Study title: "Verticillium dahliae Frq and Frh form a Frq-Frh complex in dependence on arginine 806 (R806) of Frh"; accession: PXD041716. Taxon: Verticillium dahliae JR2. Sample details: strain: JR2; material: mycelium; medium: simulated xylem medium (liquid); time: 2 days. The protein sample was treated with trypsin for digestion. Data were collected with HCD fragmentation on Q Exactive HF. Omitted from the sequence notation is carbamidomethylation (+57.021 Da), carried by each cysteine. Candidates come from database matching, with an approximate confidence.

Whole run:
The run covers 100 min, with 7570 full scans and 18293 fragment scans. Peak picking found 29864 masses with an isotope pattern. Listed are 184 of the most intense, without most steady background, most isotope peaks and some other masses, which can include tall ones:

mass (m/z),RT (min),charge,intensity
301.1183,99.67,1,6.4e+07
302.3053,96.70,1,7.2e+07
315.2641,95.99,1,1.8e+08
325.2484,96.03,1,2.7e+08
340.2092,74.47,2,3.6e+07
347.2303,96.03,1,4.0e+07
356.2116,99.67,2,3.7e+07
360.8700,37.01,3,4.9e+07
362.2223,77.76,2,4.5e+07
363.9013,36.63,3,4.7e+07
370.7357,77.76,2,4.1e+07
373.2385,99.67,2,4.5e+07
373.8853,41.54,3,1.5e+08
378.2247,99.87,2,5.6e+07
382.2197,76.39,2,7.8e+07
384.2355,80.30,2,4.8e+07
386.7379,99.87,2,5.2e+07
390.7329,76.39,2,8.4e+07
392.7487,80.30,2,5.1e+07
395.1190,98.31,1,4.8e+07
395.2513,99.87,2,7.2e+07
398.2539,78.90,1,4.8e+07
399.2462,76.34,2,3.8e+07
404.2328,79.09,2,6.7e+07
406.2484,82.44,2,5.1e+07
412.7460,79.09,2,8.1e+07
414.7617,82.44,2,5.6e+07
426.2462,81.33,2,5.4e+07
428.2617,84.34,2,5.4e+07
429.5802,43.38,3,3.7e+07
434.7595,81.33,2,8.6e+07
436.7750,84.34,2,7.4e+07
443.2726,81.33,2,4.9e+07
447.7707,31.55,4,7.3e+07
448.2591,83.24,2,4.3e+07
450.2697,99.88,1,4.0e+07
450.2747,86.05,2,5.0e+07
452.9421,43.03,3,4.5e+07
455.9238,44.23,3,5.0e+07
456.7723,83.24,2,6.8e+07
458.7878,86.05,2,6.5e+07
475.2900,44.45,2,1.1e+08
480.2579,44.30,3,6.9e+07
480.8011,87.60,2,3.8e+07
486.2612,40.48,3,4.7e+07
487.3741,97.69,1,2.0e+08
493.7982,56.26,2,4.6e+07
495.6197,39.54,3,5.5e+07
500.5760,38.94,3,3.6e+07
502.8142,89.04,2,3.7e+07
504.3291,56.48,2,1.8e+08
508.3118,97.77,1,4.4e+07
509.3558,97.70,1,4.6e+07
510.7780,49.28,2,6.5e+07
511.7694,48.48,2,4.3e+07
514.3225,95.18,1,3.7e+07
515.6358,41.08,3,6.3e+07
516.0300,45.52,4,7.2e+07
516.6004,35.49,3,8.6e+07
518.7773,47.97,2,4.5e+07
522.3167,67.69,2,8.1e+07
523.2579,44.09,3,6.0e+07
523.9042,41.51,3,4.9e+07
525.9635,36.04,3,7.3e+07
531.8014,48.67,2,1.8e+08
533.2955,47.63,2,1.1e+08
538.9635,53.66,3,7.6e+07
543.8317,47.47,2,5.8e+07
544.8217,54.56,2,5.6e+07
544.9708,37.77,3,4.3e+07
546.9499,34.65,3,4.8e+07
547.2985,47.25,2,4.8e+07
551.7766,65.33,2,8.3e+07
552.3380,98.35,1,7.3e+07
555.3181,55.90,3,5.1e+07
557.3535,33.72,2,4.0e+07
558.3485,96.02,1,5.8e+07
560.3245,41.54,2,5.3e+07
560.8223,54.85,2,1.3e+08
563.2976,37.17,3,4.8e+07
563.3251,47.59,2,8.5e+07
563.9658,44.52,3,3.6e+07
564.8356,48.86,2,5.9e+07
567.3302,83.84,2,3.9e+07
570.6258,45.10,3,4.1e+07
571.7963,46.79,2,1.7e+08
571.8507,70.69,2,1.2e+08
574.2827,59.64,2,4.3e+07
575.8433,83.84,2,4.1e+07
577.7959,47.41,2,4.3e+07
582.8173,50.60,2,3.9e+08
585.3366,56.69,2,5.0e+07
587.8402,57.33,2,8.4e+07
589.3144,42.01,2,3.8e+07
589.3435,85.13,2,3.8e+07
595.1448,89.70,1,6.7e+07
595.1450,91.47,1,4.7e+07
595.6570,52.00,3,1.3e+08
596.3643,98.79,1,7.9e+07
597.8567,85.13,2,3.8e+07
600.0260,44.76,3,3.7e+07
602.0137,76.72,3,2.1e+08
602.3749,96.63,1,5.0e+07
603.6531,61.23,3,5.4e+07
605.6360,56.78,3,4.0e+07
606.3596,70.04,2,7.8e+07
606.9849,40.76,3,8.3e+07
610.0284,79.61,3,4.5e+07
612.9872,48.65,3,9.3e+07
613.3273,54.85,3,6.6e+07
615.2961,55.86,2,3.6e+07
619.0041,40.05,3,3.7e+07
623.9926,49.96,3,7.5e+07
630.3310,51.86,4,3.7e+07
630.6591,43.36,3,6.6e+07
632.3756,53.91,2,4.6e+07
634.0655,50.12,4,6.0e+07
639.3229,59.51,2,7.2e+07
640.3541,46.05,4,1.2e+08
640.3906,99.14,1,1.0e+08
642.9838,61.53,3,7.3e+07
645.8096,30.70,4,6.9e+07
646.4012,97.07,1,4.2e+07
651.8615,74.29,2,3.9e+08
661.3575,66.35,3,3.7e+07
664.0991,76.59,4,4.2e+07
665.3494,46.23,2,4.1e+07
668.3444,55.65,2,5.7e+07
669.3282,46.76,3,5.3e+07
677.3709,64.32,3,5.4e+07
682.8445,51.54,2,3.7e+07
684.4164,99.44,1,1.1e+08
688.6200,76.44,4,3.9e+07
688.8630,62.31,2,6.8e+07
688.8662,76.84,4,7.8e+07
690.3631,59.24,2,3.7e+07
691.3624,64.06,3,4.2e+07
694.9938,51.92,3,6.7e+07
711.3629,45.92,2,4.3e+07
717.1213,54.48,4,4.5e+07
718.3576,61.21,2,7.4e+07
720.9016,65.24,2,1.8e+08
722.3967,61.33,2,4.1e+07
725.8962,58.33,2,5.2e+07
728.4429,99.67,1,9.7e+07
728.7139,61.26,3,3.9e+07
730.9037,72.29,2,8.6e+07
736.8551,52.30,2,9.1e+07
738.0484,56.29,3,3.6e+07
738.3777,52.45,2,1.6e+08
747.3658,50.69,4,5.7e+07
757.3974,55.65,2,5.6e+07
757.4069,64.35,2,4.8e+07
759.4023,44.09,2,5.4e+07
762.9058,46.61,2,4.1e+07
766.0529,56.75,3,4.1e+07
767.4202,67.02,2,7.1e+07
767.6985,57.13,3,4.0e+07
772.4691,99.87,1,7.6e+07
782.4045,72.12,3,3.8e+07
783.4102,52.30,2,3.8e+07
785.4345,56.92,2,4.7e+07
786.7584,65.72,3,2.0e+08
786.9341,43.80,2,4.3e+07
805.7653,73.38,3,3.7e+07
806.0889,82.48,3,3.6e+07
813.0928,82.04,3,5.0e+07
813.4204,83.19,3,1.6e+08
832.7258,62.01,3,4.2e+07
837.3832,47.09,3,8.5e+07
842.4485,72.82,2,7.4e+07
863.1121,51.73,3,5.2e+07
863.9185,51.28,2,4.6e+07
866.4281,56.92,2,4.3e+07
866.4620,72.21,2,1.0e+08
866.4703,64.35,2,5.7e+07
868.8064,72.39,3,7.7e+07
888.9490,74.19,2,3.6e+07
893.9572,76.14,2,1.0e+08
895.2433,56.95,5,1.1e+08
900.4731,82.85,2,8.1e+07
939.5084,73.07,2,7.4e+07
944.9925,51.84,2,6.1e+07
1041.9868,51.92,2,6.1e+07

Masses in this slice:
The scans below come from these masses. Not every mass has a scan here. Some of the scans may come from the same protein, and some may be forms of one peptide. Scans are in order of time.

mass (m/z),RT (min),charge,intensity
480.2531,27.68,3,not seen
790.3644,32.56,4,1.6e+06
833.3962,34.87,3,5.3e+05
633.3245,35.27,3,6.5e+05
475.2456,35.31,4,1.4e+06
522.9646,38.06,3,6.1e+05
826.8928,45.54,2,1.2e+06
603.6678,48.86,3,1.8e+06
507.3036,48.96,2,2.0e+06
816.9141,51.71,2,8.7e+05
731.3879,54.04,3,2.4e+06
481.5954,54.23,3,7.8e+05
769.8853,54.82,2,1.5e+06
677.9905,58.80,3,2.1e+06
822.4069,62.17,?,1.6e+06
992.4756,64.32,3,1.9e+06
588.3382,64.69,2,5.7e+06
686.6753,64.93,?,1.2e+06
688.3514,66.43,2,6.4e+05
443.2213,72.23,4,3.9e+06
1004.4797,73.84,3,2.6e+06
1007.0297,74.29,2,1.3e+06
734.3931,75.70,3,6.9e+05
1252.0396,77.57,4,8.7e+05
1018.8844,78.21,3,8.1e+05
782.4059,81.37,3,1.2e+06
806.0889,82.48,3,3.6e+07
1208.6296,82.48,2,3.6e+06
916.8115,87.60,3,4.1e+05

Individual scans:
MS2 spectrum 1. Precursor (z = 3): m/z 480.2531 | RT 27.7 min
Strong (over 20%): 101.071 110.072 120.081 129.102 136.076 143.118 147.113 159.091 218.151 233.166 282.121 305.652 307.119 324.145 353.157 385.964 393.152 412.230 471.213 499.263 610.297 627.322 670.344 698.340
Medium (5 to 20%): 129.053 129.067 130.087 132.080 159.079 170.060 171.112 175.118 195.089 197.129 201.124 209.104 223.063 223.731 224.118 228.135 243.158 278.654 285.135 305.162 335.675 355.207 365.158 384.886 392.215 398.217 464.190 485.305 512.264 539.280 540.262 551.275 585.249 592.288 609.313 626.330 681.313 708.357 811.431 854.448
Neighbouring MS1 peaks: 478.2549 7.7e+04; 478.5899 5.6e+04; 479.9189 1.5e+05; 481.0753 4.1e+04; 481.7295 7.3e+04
Top candidate: WHFIGGLQSGHAK isolated at M+1 (prob. 99%)
Peak identities: [(101.07, "imm Q"), (110.07, "imm H"), (120.08, "imm F"), (129.10, "y1-H2O"), (130.09, "y1-NH3"), (143.12, "internal IG-CO"), (147.11, "y1"), (159.09, "imm W"), (171.11, "internal IG"), (195.09, "internal GH"), (201.12, "y2-NH3"), (209.10, "internal HA"), (218.15, "y2"), (228.14, "internal IGG"), (282.12, "internal SGH"), (285.14, "internal HF"), (305.16, "y6-H2O^2+"), (305.65, "y6-NH3^2+"), (324.15, "b2"), (353.16, "internal SGHA"), (355.21, "y3"), (398.22, "internal HFI"), (412.23, "y4"), (471.21, "b3"), (499.26, "y5"), (609.31, "y6-H2O"), (610.30, "y6-NH3"), (626.33, "y12^2+"), (627.32, "y6"), (670.34, "a6"), (698.34, "b6"), (811.43, "b7"), (854.45, "y9")]

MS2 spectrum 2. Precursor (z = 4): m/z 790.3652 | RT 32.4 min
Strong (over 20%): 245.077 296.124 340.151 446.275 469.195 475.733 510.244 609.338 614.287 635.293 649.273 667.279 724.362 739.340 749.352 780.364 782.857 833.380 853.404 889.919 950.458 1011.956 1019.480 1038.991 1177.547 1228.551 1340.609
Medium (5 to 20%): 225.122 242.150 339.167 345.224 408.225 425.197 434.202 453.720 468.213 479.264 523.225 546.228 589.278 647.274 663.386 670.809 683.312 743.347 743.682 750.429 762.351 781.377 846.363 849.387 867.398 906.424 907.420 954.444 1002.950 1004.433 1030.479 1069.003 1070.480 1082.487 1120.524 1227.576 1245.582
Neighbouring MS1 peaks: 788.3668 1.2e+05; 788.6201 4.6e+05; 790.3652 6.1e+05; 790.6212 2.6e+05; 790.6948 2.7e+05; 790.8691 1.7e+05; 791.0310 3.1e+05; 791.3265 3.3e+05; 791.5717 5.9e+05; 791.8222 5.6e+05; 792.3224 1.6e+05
Top candidate: HQQEGSLSSQPSFTTHDQGNNQSALANFK (prob. 90%)
Peak identities: [(408.23, "y3"), (425.20, "b8-H2O^2+"), (434.20, "b8^2+"), (479.26, "y4"), (523.23, "b4"), (649.27, "b6-H2O"), (663.39, "y6"), (667.28, "b6"), (762.35, "b7-H2O"), (780.36, "b7"), (849.39, "b8-H2O"), (867.40, "b8"), (1030.48, "y19-NH3^2+"), (1038.99, "y19^2+"), (1082.49, "b10"), (1340.61, "b25^2+")]

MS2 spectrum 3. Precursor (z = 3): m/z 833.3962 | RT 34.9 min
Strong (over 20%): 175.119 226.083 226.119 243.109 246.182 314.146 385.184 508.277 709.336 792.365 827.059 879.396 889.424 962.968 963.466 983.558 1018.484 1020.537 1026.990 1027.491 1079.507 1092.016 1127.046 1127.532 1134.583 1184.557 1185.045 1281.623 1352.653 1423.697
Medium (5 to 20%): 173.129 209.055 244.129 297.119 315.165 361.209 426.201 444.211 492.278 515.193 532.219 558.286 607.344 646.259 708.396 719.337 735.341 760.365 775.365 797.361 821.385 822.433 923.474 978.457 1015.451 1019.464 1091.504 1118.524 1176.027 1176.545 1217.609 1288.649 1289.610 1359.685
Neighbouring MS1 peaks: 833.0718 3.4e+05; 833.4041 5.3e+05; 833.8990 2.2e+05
Top candidate: KDAEQFLANREDTVSGGTSWER isolated at M+2 (prob. 98%)
Peak identities: [(175.12, "y1"), (226.12, "b2-H2O"), (244.13, "b2"), (315.17, "b3"), (426.20, "b4-H2O"), (444.21, "b4"), (709.34, "b12^2+"), (719.34, "b6"), (735.34, "y6"), (792.37, "y7"), (797.36, "y14^2+"), (827.06, "prec-NH3^3+"), (879.40, "y8"), (889.42, "y16^2+"), (962.97, "y17^2+"), (963.47, "y17^2+ isotope"), (978.46, "y9"), (1018.48, "y18-NH3^2+"), (1026.99, "y18^2+"), (1027.49, "y18^2+ isotope"), (1079.51, "y10"), (1091.50, "y19^2+"), (1118.52, "y20-NH3^2+"), (1127.05, "y20^2+"), (1176.03, "y21-NH3^2+"), (1176.55, "y11-H2O"), (1184.56, "y21^2+")]

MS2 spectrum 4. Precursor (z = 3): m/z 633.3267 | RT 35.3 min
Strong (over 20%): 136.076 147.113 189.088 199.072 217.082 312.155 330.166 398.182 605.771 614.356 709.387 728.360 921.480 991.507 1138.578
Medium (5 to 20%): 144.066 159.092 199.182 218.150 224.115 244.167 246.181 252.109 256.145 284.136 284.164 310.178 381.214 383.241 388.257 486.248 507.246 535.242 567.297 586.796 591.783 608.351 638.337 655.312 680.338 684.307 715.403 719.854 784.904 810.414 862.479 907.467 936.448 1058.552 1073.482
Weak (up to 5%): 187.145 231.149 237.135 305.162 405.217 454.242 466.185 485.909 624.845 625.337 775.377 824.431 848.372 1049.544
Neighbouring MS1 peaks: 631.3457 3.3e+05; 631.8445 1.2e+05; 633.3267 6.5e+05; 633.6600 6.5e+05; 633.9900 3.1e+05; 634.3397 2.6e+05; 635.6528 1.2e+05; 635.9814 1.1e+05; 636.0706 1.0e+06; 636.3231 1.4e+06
Top candidate: DTLLPWNHPDTPQHVK (prob. 99%)
Peak identities: [(147.11, "y1"), (159.09, "imm W"), (189.09, "a2"), (199.07, "b2-H2O"), (217.08, "b2"), (224.12, "internal NH-CO"), (237.14, "internal HV"), (246.18, "y2"), (252.11, "internal NH"), (312.16, "b3-H2O"), (330.17, "b3"), (383.24, "y3"), (398.18, "internal PWN"), (535.24, "internal PWNH"), (586.80, "y10^2+"), (608.35, "y5"), (719.85, "y12-NH3^2+"), (728.36, "y12^2+"), (784.90, "y13^2+"), (824.43, "y7"), (921.48, "y8")]
Looks chimeric with: KFEFTPEGIAK, 2+, precursor 633.84. Ions: y2 218.15, y4 388.26, b3 405.22, y6 614.36, y7 715.40, b8 936.45, y9 991.51, y10 1138.58

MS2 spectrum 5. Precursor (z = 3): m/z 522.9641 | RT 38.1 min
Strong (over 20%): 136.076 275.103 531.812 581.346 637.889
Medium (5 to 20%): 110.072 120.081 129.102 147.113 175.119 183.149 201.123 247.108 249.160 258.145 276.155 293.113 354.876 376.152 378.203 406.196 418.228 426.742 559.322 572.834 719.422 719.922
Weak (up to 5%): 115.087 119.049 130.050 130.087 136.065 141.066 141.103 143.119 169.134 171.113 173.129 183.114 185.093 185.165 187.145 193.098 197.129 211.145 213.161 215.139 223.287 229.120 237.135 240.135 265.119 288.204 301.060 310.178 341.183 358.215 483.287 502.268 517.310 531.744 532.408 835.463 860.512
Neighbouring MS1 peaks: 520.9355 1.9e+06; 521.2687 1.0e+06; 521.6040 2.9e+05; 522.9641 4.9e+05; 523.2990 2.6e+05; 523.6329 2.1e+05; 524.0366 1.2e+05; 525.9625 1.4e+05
Top candidate: [Acetyl]-SYIVPIHRPSSIR (prob. 99%)
Peak identities: [(110.07, "imm H"), (130.05, "b1"), (136.08, "imm Y"), (169.13, "internal VP-CO"), (173.13, "internal SI-CO"), (175.12, "y1"), (183.11, "internal SI-H2O"), (183.15, "internal PI-CO"), (185.09, "internal PS"), (185.17, "internal IV-CO"), (197.13, "internal VP"), (201.12, "internal SI"), (211.15, "internal PI"), (213.16, "internal IV"), (265.12, "a2"), (275.10, "b2-H2O"), (288.20, "y2"), (293.11, "b2"), (358.22, "y6^2+"), (378.20, "a3"), (406.20, "b3"), (418.23, "y7-NH3^2+"), (483.29, "y8^2+"), (531.81, "y9^2+"), (559.32, "y5"), (572.83, "y10-NH3^2+"), (581.35, "y10^2+"), (637.89, "y11^2+"), (719.42, "y12^2+"), (719.92, "y12^2+ isotope"), (835.46, "y7-NH3")]

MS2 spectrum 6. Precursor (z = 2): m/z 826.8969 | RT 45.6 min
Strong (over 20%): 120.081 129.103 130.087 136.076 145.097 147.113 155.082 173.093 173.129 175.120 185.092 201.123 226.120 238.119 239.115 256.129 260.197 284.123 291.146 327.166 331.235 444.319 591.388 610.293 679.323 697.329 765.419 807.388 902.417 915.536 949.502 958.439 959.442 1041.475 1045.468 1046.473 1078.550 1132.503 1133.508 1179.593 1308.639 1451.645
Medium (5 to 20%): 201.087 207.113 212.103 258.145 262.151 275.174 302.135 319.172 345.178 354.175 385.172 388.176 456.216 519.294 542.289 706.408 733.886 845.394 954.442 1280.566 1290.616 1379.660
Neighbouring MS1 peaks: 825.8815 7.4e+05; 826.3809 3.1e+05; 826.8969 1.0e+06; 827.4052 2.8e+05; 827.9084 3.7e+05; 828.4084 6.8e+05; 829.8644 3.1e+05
Top candidate: ATTAETENEDFLALK (prob. 90%)
Peak identities: [(120.08, "imm F"), (129.10, "y1-H2O"), (130.09, "y1-NH3"), (145.10, "a2"), (147.11, "y1"), (155.08, "b2-H2O"), (173.09, "b2"), (256.13, "b3-H2O"), (260.20, "y2"), (284.12, "internal TAE-H2O"), (302.14, "internal TAE"), (327.17, "b4-H2O"), (331.24, "y3"), (345.18, "b4"), (444.32, "y4"), (591.39, "y5"), (949.50, "y8"), (1078.55, "y9"), (1179.59, "y10"), (1290.62, "y11-H2O"), (1308.64, "y11"), (1379.66, "y12")]

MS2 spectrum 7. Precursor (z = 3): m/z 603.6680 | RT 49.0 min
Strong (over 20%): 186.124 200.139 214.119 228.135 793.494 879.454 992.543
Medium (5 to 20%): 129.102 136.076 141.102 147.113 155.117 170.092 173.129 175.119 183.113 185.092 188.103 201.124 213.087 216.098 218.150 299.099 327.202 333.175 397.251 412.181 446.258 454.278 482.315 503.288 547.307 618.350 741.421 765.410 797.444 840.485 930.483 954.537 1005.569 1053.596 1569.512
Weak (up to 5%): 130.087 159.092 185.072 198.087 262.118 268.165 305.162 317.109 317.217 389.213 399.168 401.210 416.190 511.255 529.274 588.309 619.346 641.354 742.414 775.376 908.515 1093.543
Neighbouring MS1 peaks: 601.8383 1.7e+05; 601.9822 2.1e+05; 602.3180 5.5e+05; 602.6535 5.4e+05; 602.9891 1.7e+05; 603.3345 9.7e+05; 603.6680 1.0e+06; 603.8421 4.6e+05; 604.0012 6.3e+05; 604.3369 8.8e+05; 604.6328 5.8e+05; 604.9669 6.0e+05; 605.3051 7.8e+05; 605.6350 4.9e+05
Top candidate: NIVDGGSIVNVSSIHGLK (prob. 99%)
Peak identities: [(129.10, "y1-H2O"), (130.09, "y1-NH3"), (147.11, "y1"), (200.14, "a2"), (228.14, "b2"), (317.11, "internal DGGS"), (317.22, "y3"), (327.20, "b3"), (454.28, "y4"), (618.35, "y12-H2O^2+"), (741.42, "y7"), (840.49, "y8"), (954.54, "y9"), (1053.60, "y10")]

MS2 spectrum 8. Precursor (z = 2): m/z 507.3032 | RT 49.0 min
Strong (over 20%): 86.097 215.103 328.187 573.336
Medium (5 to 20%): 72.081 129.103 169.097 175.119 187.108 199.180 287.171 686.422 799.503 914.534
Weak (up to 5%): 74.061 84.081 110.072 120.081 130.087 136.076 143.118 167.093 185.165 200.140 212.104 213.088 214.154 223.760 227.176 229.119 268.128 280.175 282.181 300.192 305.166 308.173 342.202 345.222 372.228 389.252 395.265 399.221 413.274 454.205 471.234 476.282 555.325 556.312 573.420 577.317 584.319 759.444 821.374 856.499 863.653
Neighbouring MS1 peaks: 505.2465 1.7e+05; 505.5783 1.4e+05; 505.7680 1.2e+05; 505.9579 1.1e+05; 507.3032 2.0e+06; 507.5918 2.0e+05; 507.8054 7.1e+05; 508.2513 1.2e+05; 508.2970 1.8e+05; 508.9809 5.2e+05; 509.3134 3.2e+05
Top candidate: VDLLPSTLR (prob. 99%)
Peak identities: [(72.08, "imm V"), (74.06, "imm T"), (86.10, "imm L/I"), (175.12, "y1"), (187.11, "a2"), (199.18, "internal LL-CO"), (215.10, "b2"), (227.18, "internal LL"), (229.12, "internal DL"), (287.17, "y5^2+"), (300.19, "a3"), (328.19, "b3"), (342.20, "internal DLL"), (372.23, "y3-NH3"), (389.25, "y3"), (399.22, "internal LPST"), (476.28, "y4"), (555.33, "y5-H2O"), (556.31, "y5-NH3"), (573.34, "y5"), (686.42, "y6"), (799.50, "y7"), (914.53, "y8")]

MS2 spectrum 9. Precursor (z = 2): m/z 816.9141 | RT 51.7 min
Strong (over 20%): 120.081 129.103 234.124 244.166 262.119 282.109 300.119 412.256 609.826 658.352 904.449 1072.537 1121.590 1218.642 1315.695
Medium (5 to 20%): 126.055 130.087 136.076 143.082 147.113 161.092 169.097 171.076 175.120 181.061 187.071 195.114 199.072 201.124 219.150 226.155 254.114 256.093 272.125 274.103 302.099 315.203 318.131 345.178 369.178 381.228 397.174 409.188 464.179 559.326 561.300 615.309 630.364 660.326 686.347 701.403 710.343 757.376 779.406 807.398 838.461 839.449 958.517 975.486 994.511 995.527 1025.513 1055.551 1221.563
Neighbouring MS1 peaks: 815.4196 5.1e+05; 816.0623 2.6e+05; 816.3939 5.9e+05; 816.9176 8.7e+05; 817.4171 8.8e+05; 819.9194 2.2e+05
Top candidate: [Acetyl]-SSTPPPWHAAFPAPK (prob. 99%)
Peak identities: [(120.08, "imm F"), (129.10, "y1-H2O"), (130.09, "y1-NH3"), (143.08, "internal AA"), (147.11, "y1"), (169.10, "internal PA"), (195.11, "internal PP"), (199.07, "b2-H2O"), (226.16, "y2-H2O"), (244.17, "y2"), (300.12, "b3-H2O"), (315.20, "y3"), (318.13, "b3"), (397.17, "b4-H2O"), (412.26, "y4"), (559.33, "y5"), (561.30, "y10^2+"), (609.83, "y11^2+"), (630.36, "y6"), (658.35, "y12^2+"), (660.33, "internal PPWHAA"), (686.35, "internal PPPWHA"), (701.40, "y7"), (710.34, "internal PWHAAF"), (838.46, "y8"), (1121.59, "y10"), (1218.64, "y11"), (1221.56, "b11"), (1315.70, "y12")]

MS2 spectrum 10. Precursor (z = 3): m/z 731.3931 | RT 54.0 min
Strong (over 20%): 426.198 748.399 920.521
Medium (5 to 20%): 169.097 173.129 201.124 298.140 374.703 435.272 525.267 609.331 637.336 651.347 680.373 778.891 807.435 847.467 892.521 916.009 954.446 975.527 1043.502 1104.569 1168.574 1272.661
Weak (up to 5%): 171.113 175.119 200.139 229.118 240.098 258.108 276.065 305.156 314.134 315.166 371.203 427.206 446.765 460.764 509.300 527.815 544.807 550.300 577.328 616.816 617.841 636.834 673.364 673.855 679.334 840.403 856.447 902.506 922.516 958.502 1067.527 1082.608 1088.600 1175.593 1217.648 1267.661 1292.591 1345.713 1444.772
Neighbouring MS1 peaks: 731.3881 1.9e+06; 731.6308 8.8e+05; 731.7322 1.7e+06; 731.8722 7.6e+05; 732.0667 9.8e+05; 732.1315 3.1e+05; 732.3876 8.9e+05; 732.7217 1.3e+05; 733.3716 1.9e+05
Top candidate: KLEHELGIPAEQVPTDLFR (prob. 99%)
Peak identities: [(169.10, "internal PA"), (171.11, "internal LG"), (175.12, "y1"), (201.12, "internal DL-CO"), (229.12, "internal DL"), (240.10, "internal EQ-H2O"), (258.11, "internal EQ"), (298.14, "internal PAE"), (314.13, "internal PTD"), (374.70, "y6^2+"), (426.20, "internal PAEQ"), (435.27, "y3"), (460.76, "b8^2+"), (525.27, "internal PAEQV"), (544.81, "b10^2+"), (550.30, "y4"), (609.33, "b11^2+"), (636.83, "y11^2+"), (637.34, "b5"), (651.35, "y5"), (673.36, "b12^2+"), (748.40, "y6"), (807.44, "b7"), (847.47, "y7"), (892.52, "a8"), (902.51, "b8-H2O"), (920.52, "b8"), (958.50, "y8-NH3"), (975.53, "y8"), (1104.57, "y9"), (1217.65, "b11"), (1272.66, "y11"), (1345.71, "b12"), (1444.77, "b13")]

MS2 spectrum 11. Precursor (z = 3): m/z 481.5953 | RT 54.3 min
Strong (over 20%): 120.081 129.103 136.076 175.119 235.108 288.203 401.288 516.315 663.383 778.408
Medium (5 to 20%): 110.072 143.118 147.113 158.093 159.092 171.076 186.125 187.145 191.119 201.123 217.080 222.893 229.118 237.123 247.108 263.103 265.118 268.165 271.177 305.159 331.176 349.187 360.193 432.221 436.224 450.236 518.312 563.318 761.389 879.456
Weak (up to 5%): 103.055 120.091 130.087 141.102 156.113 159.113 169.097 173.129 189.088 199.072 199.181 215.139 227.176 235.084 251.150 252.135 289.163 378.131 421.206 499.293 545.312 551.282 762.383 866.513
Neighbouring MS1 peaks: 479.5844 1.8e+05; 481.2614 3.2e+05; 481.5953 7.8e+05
Top candidate: GKYTLTDFDLLR isolated at M+1 (prob. 99%)
Peak identities: [(120.08, "imm F"), (136.08, "imm Y"), (158.09, "y1-NH3"), (169.10, "b2-NH3"), (175.12, "y1"), (186.13, "b2"), (187.15, "internal TL-CO"), (189.09, "internal TD-CO"), (199.07, "internal TD-H2O"), (199.18, "internal LL-CO"), (201.12, "internal DL-CO"), (215.14, "internal TL"), (217.08, "internal TD"), (227.18, "internal LL"), (229.12, "internal DL"), (235.11, "internal DF-CO"), (237.12, "internal YT-CO"), (247.11, "internal YT-H2O"), (263.10, "internal DF"), (265.12, "internal YT"), (271.18, "y2-NH3"), (288.20, "y2"), (331.18, "b3-H2O"), (349.19, "b3"), (378.13, "internal DFD"), (401.29, "y3"), (432.22, "b4-H2O"), (450.24, "b4"), (499.29, "y4-NH3"), (516.32, "y4"), (545.31, "b5-H2O"), (563.32, "b5"), (663.38, "y5"), (761.39, "b7-H2O"), (778.41, "y6"), (879.46, "y7")]

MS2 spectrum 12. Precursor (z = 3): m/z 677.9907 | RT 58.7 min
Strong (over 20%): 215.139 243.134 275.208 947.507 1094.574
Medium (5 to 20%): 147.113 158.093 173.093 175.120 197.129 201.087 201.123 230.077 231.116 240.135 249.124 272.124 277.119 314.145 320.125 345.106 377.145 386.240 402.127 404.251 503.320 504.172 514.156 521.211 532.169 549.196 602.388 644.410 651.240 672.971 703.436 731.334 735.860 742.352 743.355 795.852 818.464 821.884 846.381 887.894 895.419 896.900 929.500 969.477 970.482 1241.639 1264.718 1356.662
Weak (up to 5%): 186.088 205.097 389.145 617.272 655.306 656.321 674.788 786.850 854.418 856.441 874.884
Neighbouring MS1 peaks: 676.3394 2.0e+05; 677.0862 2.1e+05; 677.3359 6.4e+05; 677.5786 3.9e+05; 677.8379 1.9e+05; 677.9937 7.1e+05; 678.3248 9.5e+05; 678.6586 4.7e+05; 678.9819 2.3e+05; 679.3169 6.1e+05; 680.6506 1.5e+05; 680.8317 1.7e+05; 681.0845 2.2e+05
Top candidate: LEFGDNDFFEDTVVEKK (prob. 99%)
Peak identities: [(147.11, "y1"), (201.12, "internal TV"), (205.10, "internal FG"), (215.14, "a2"), (230.08, "internal DN"), (243.13, "b2"), (249.12, "internal EF-CO"), (275.21, "y2"), (277.12, "internal EF"), (320.13, "internal FGD"), (345.11, "internal DND"), (377.15, "internal NDF"), (386.24, "y3-H2O"), (402.13, "internal GDND"), (404.25, "y3"), (503.32, "y4"), (602.39, "y5"), (703.44, "y6"), (735.86, "y12^2+"), (818.46, "y7"), (821.88, "y14^2+"), (895.42, "y15^2+"), (929.50, "y8-H2O"), (947.51, "y8"), (1094.57, "y9"), (1241.64, "y10"), (1356.66, "y11")]

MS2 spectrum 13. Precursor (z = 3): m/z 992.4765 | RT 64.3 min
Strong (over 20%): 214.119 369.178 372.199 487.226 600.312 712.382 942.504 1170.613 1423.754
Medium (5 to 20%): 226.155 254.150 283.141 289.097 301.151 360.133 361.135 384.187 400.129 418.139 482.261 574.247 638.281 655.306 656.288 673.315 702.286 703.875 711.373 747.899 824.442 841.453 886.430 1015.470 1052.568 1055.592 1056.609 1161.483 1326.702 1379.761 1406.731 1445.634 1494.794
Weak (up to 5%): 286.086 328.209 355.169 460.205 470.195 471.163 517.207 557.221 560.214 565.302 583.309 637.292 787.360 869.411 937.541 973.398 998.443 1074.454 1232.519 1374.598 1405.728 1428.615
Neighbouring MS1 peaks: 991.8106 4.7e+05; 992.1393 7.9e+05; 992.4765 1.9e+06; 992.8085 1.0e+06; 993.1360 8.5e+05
Top candidate: no confident match

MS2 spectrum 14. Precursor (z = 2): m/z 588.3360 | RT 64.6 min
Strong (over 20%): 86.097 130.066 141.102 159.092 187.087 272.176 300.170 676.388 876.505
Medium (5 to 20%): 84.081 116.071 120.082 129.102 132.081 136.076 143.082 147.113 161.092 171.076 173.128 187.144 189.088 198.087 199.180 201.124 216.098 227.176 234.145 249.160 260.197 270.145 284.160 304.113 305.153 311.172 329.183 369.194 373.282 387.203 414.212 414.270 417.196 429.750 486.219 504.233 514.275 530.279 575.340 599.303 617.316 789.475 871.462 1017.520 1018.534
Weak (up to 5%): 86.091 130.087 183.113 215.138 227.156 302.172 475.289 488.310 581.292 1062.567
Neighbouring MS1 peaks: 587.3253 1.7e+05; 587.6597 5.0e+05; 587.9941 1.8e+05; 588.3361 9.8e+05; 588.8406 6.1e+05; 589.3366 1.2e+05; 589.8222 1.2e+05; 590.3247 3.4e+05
Top candidate: LWSITSDILK (prob. 99%)
Peak identities: [(84.08, "imm K-NH3"), (86.10, "imm L/I"), (129.10, "y1-H2O"), (130.09, "y1-NH3"), (147.11, "y1"), (159.09, "imm W"), (161.09, "internal TS-CO"), (171.08, "internal TS-H2O"), (173.13, "internal SI-CO"), (183.11, "internal SI-H2O"), (187.14, "internal IT-CO"), (189.09, "internal TS"), (199.18, "internal IL-CO"), (201.12, "internal SI"), (215.14, "internal IT"), (227.18, "internal IL"), (260.20, "y2"), (272.18, "a2"), (284.16, "internal SIT-H2O"), (300.17, "b2"), (302.17, "internal SIT"), (304.11, "internal TSD"), (369.19, "b3-H2O"), (373.28, "y3"), (387.20, "b3"), (417.20, "internal ITSD"), (429.75, "y8-H2O^2+"), (488.31, "y4"), (575.34, "y5"), (676.39, "y6"), (789.48, "y7"), (876.51, "y8")]

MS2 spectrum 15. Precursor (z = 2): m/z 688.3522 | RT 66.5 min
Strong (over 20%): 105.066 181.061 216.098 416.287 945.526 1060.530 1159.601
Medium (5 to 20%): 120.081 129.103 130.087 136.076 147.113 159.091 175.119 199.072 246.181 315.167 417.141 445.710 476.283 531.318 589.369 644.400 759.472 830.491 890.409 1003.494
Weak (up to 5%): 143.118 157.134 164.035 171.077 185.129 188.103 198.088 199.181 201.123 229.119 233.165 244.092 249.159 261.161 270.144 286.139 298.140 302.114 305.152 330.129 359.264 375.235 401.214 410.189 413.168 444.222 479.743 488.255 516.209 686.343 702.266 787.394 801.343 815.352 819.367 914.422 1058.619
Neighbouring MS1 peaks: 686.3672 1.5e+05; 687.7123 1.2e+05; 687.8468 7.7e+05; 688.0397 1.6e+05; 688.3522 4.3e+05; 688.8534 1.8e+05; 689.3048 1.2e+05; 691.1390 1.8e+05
Top candidate: SQVDDWIDGIVK isolated at M+1 (prob. 99%)
Peak identities: [(129.10, "y1-H2O"), (130.09, "y1-NH3"), (147.11, "y1"), (159.09, "imm W"), (188.10, "a2"), (198.09, "b2-H2O"), (199.07, "b2-NH3"), (201.12, "internal ID-CO"), (216.10, "b2"), (229.12, "internal ID"), (246.18, "y2"), (286.14, "internal IDG"), (298.14, "b3-NH3"), (302.11, "internal DW"), (315.17, "b3"), (330.13, "internal VDD"), (359.26, "y3"), (413.17, "b4-NH3"), (416.29, "y4"), (417.14, "internal DDW"), (516.21, "internal VDDW"), (531.32, "y5"), (644.40, "y6"), (1060.53, "y9"), (1159.60, "y10")]

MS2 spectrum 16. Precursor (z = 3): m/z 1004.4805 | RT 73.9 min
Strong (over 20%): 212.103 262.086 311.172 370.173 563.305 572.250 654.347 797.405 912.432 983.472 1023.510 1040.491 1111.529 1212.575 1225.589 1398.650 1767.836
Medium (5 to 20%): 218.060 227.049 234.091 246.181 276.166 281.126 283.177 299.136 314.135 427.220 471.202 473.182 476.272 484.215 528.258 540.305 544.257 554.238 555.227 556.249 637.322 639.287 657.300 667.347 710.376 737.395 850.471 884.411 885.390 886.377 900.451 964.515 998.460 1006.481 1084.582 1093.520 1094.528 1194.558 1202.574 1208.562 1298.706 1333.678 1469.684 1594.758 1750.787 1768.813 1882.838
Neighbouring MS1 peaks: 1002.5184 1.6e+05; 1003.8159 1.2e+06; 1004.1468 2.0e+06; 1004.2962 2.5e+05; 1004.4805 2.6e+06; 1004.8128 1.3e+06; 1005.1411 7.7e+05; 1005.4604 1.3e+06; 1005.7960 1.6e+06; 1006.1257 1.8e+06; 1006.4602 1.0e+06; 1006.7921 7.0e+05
Top candidate: GCIGTFEAQDLDAGLSEYALTSALHDTR (prob. 60%); other (prob. 40%)
Peak identities: [(218.06, "b2"), (276.17, "y2"), (471.20, "b5-H2O"), (528.26, "y4"), (900.45, "y8"), (998.46, "prec-H2O^3+"), (1084.58, "y10")]

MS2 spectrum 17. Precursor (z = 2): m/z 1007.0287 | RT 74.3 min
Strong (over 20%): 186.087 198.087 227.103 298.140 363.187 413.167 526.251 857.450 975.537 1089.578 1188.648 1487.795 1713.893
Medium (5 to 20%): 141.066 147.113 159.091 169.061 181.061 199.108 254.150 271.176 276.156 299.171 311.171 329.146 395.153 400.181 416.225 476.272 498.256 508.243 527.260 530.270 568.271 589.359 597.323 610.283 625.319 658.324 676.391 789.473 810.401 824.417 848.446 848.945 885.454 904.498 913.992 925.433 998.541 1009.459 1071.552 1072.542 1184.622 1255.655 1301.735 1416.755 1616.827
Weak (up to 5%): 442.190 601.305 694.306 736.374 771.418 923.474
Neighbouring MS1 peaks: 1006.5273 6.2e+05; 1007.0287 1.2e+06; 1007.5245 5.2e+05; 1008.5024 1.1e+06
Top candidate: ANIPEADLVNADLSLLSEK isolated at M+1 (prob. 99%)
Peak identities: [(147.11, "y1"), (169.06, "b2-NH3"), (186.09, "b2"), (199.11, "internal PE-CO"), (227.10, "internal PE"), (271.18, "a3"), (276.16, "y2"), (298.14, "internal PEA"), (299.17, "b3"), (363.19, "y3"), (400.18, "internal VNAD"), (413.17, "internal PEAD"), (476.27, "y4"), (508.24, "b5-NH3"), (526.25, "internal PEADL"), (589.36, "y5"), (625.32, "internal PEADLV"), (676.39, "y6"), (694.31, "b7-NH3"), (789.47, "y7"), (824.42, "b8"), (848.45, "y16-H2O^2+"), (848.95, "y16-NH3^2+"), (857.45, "y16^2+"), (904.50, "y8"), (913.99, "y17^2+"), (975.54, "y9"), (1089.58, "y10"), (1188.65, "y11"), (1301.74, "y12"), (1416.76, "y13"), (1487.80, "y14"), (1616.83, "y15"), (1713.89, "y16")]

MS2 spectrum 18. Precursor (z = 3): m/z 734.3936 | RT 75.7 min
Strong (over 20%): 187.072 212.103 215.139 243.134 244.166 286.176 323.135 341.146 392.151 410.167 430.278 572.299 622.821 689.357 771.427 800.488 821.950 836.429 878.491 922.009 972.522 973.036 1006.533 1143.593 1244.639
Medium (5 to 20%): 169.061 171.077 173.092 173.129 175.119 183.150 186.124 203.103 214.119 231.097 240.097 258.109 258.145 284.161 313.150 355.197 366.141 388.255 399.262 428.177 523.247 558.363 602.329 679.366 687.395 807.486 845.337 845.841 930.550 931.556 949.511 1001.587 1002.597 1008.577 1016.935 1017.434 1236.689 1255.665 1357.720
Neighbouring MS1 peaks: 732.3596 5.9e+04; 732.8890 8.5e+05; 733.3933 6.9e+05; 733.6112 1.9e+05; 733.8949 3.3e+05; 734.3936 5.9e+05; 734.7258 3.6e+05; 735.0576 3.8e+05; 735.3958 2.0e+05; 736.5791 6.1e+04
Top candidate: EGATSITALLTHGIFSGDAIAR (prob. 99%)
Peak identities: [(169.06, "b2-H2O"), (173.09, "internal AT"), (175.12, "y1"), (187.07, "b2"), (215.14, "internal IT"), (240.10, "b3-H2O"), (258.11, "b3"), (286.18, "internal ITA"), (341.15, "b4-H2O"), (399.26, "internal ITAL"), (428.18, "b5-H2O"), (430.28, "y4"), (572.30, "y11^2+"), (602.33, "y6"), (622.82, "y12^2+"), (679.37, "y13^2+"), (689.36, "y7"), (771.43, "y15^2+"), (821.95, "y16^2+"), (836.43, "y8"), (878.49, "y17^2+"), (922.01, "y18^2+"), (949.51, "y9"), (1006.53, "y10"), (1143.59, "y11"), (1244.64, "y12"), (1357.72, "y13")]

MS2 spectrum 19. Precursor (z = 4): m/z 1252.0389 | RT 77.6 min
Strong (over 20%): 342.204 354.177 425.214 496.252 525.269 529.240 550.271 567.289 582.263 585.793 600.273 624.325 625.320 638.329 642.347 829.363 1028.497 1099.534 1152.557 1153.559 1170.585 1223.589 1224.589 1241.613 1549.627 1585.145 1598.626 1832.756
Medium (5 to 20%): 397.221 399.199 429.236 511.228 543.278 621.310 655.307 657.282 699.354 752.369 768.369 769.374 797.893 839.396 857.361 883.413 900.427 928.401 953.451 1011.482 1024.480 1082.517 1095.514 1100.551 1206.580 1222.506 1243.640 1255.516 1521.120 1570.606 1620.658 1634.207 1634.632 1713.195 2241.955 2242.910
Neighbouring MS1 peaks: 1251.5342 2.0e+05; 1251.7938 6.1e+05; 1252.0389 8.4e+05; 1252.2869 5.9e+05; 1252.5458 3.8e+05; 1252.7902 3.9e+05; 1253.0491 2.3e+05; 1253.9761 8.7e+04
Top candidate: unknown

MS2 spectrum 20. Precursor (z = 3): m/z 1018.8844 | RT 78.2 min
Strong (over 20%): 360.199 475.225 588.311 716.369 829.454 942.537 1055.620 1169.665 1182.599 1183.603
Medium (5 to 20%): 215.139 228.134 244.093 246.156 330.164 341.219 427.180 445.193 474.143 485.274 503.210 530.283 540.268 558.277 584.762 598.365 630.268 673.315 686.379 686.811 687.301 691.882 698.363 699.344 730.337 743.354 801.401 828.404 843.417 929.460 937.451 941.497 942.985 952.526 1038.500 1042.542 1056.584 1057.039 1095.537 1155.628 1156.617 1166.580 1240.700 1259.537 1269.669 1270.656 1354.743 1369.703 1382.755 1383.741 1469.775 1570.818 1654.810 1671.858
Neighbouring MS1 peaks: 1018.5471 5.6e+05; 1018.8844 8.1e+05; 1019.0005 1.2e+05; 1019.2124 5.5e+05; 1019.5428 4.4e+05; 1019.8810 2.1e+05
Top candidate: not identified

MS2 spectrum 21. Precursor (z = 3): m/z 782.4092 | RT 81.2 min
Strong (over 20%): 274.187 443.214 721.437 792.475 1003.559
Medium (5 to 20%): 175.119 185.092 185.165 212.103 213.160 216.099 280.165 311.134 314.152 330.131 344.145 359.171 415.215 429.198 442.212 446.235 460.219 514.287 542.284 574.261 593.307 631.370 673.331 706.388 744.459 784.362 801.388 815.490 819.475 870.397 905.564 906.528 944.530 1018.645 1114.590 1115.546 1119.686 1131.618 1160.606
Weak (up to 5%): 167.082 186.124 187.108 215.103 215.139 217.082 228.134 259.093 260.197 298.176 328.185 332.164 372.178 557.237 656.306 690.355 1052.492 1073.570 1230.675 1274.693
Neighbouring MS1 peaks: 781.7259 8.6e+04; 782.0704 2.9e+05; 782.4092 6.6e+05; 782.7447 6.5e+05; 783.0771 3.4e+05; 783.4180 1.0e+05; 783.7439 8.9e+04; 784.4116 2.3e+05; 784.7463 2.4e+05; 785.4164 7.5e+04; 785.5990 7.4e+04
Top candidate: VLDDVPNFTNVQPSLLFGDVR (prob. 99%)
Peak identities: [(167.08, "internal PS-H2O"), (175.12, "y1"), (185.09, "internal PS"), (185.17, "a2"), (187.11, "internal DV-CO"), (212.10, "internal PN"), (213.16, "b2"), (215.10, "internal DV"), (216.10, "internal TN"), (228.13, "internal VQ"), (274.19, "y2"), (280.17, "internal PSL-H2O"), (298.18, "internal PSL"), (328.19, "b3"), (330.13, "internal DDV"), (344.15, "internal LDD"), (359.17, "internal PNF"), (443.21, "b4"), (446.24, "y4"), (460.22, "internal PNFT"), (514.29, "a5"), (542.28, "b5"), (574.26, "internal PNFTN"), (593.31, "y5"), (673.33, "internal PNFTNV"), (706.39, "y6"), (819.48, "y7"), (1003.56, "y9"), (1114.59, "y10-NH3"), (1115.55, "b10"), (1131.62, "y10"), (1230.68, "y11")]

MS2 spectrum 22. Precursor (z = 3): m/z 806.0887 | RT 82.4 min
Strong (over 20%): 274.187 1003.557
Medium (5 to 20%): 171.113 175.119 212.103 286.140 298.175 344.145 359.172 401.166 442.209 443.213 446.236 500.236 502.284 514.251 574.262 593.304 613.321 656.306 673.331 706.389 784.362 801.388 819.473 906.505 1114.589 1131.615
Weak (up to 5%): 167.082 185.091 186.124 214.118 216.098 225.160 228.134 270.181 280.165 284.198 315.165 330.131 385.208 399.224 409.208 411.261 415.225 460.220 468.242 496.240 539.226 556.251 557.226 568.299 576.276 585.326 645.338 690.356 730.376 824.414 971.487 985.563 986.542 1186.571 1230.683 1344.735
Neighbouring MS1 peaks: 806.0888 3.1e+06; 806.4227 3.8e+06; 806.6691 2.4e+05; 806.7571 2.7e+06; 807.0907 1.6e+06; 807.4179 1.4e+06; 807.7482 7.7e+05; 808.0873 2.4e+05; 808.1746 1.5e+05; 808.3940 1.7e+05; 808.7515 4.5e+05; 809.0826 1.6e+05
Against scan 21, the neutral mass is about 71.04 Da heavier. The peaks in common include that scan's y2, y4, y5, y6, y7, y9, y10 and y11. Shifted by that mass: that scan's b2 to 284.20 (b3 here), b3 to 399.22 (b4 here), b4 to 514.25 (b5 here), b5 to 613.32 (b6 here), b10 to 1186.57 (b11 here).
Top candidate: AVLDDVPNFTNVQPSLLFGDVR (prob. 99%)
Peak identities: [(167.08, "internal PS-H2O"), (171.11, "b2"), (175.12, "y1"), (185.09, "internal PS"), (186.12, "internal NV-CO"), (212.10, "internal PN"), (214.12, "internal NV"), (216.10, "internal TN"), (228.13, "internal VQ"), (274.19, "y2"), (280.17, "internal PSL-H2O"), (284.20, "b3"), (298.18, "internal PSL"), (315.17, "internal TNV"), (330.13, "internal DDV"), (344.15, "internal LDD"), (359.17, "internal PNF"), (399.22, "b4"), (411.26, "internal PSLL"), (443.21, "internal VLDD"), (446.24, "y4"), (460.22, "internal PNFT"), (496.24, "b5-H2O"), (502.28, "y9^2+"), (514.25, "b5"), (574.26, "internal PNFTN"), (576.28, "y5-NH3"), (585.33, "a6"), (593.30, "y5"), (613.32, "b6"), (673.33, "internal PNFTNV"), (706.39, "y6"), (819.47, "y7"), (824.41, "b8"), (906.51, "y8"), (971.49, "b9"), (1003.56, "y9"), (1114.59, "y10-NH3"), (1131.62, "y10"), (1186.57, "b11"), (1230.68, "y11"), (1344.74, "y12")]

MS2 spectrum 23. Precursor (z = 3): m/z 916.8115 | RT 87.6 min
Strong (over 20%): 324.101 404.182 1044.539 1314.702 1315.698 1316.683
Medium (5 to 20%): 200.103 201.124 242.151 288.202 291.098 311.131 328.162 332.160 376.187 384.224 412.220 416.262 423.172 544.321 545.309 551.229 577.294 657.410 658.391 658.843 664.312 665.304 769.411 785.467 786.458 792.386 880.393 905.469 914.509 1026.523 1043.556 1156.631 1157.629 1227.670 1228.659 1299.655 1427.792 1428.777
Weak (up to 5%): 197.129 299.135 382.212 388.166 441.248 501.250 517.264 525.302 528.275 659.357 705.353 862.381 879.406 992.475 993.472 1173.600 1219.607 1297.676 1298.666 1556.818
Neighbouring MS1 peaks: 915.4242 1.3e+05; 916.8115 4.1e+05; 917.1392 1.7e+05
Top candidate: unassigned

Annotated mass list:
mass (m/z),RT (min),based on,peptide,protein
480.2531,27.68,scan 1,WHFIGGLQSGHAK isolated at M+1,Pyridoxal phosphate homeostasis protein (A0A444SAA6)
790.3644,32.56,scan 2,HQQEGSLSSQPSFTTHDQGNNQSALANFK,Ribose-phosphate pyrophosphokinase N-terminal domain-containing protein (A0A444S5A3)
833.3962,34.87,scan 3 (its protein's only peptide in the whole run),KDAEQFLANREDTVSGGTSWER isolated at M+2,Clathrin light chain (A0AA45AHH2) (rests on one peptide)
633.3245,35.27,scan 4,DTLLPWNHPDTPQHVK,D-isomer specific 2-hydroxyacid dehydrogenase NAD-binding domain-containing protein (A0A444RPI6)
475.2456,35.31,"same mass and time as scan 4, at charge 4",DTLLPWNHPDTPQHVK,D-isomer specific 2-hydroxyacid dehydrogenase NAD-binding domain-containing protein (A0A444RPI6)
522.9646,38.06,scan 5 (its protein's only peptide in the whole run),[Acetyl]-SYIVPIHRPSSIR,DNA damage-binding protein 1 (A0A444RQD8) (rests on one peptide)
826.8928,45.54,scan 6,ATTAETENEDFLALK,Pyridoxal phosphate homeostasis protein (A0A444SAA6)
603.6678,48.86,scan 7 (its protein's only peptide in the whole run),NIVDGGSIVNVSSIHGLK,3-oxoacyl-[acyl-carrier-protein] reductase (A0A2J8BQM8) (rests on one peptide)
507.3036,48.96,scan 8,VDLLPSTLR,Pyridoxal phosphate homeostasis protein (A0A444SAA6)
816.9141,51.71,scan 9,[Acetyl]-SSTPPPWHAAFPAPK,Rhodanese domain-containing protein (A0A2J8EM72)
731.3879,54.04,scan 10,KLEHELGIPAEQVPTDLFR,isopentenyl-diphosphate Delta-isomerase (A0A2J8DLL3)
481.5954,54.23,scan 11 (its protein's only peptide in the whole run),GKYTLTDFDLLR isolated at M+1,cAMP-dependent protein kinase (A0A2J8E6F1) (rests on one peptide)
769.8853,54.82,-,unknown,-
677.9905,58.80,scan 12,LEFGDNDFFEDTVVEKK,Nap family protein (A0A2J8F2Q3)
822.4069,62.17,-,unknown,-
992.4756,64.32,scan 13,unknown,-
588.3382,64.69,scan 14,LWSITSDILK,Nitroreductase domain-containing protein (A0A2J8DG38)
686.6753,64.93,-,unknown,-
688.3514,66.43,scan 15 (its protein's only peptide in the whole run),SQVDDWIDGIVK isolated at M+1,3-oxoacyl-[acyl-carrier-protein] reductase (A0A2J8BQM8) (rests on one peptide)
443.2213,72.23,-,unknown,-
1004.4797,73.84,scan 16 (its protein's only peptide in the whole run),GCIGTFEAQDLDAGLSEYALTSALHDTR (uncertain),"AMMECR1 domain-containing protein (A0A444SAW1), if the peptide is right (rests on one peptide)"
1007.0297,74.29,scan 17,ANIPEADLVNADLSLLSEK isolated at M+1,arginine--tRNA ligase (A0AA45ANG8)
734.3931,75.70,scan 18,EGATSITALLTHGIFSGDAIAR,Ribose-phosphate pyrophosphokinase N-terminal domain-containing protein (A0A444S5A3)
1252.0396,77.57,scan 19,unknown,-
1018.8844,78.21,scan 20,unknown,-
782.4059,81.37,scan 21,VLDDVPNFTNVQPSLLFGDVR,Xylanolytic transcriptional activator regulatory domain-containing protein (A0A444RML5)
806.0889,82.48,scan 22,AVLDDVPNFTNVQPSLLFGDVR,Xylanolytic transcriptional activator regulatory domain-containing protein (A0A444RML5)
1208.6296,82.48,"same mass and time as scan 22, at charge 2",AVLDDVPNFTNVQPSLLFGDVR,Xylanolytic transcriptional activator regulatory domain-containing protein (A0A444RML5)
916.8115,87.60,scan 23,unknown,-

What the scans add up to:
- Scans 1, 6 and 8: 3 peptides of Pyridoxal phosphate homeostasis protein (VDGE_01983, A0A444SAA6). These scans cover residues 75-96 and 189-203 of its 260 residues.
- Scans 2 and 18: 2 peptides of Ribose-phosphate pyrophosphokinase N-terminal domain-containing protein (VDGE_08878, A0A444S5A3). These scans cover residues 336-364 and 511-532 of its 588 residues.
- Scans 7 and 15: 2 peptides of 3-oxoacyl-[acyl-carrier-protein] reductase (BJF96_g9589, A0A2J8BQM8). These scans cover residues 68-79 and 132-149 of its 252 residues.
- Scans 21 and 22: 2 peptides of Xylanolytic transcriptional activator regulatory domain-containing protein (VDGE_07846, A0A444RML5). These scans cover residues 922-943 of its 949 residues.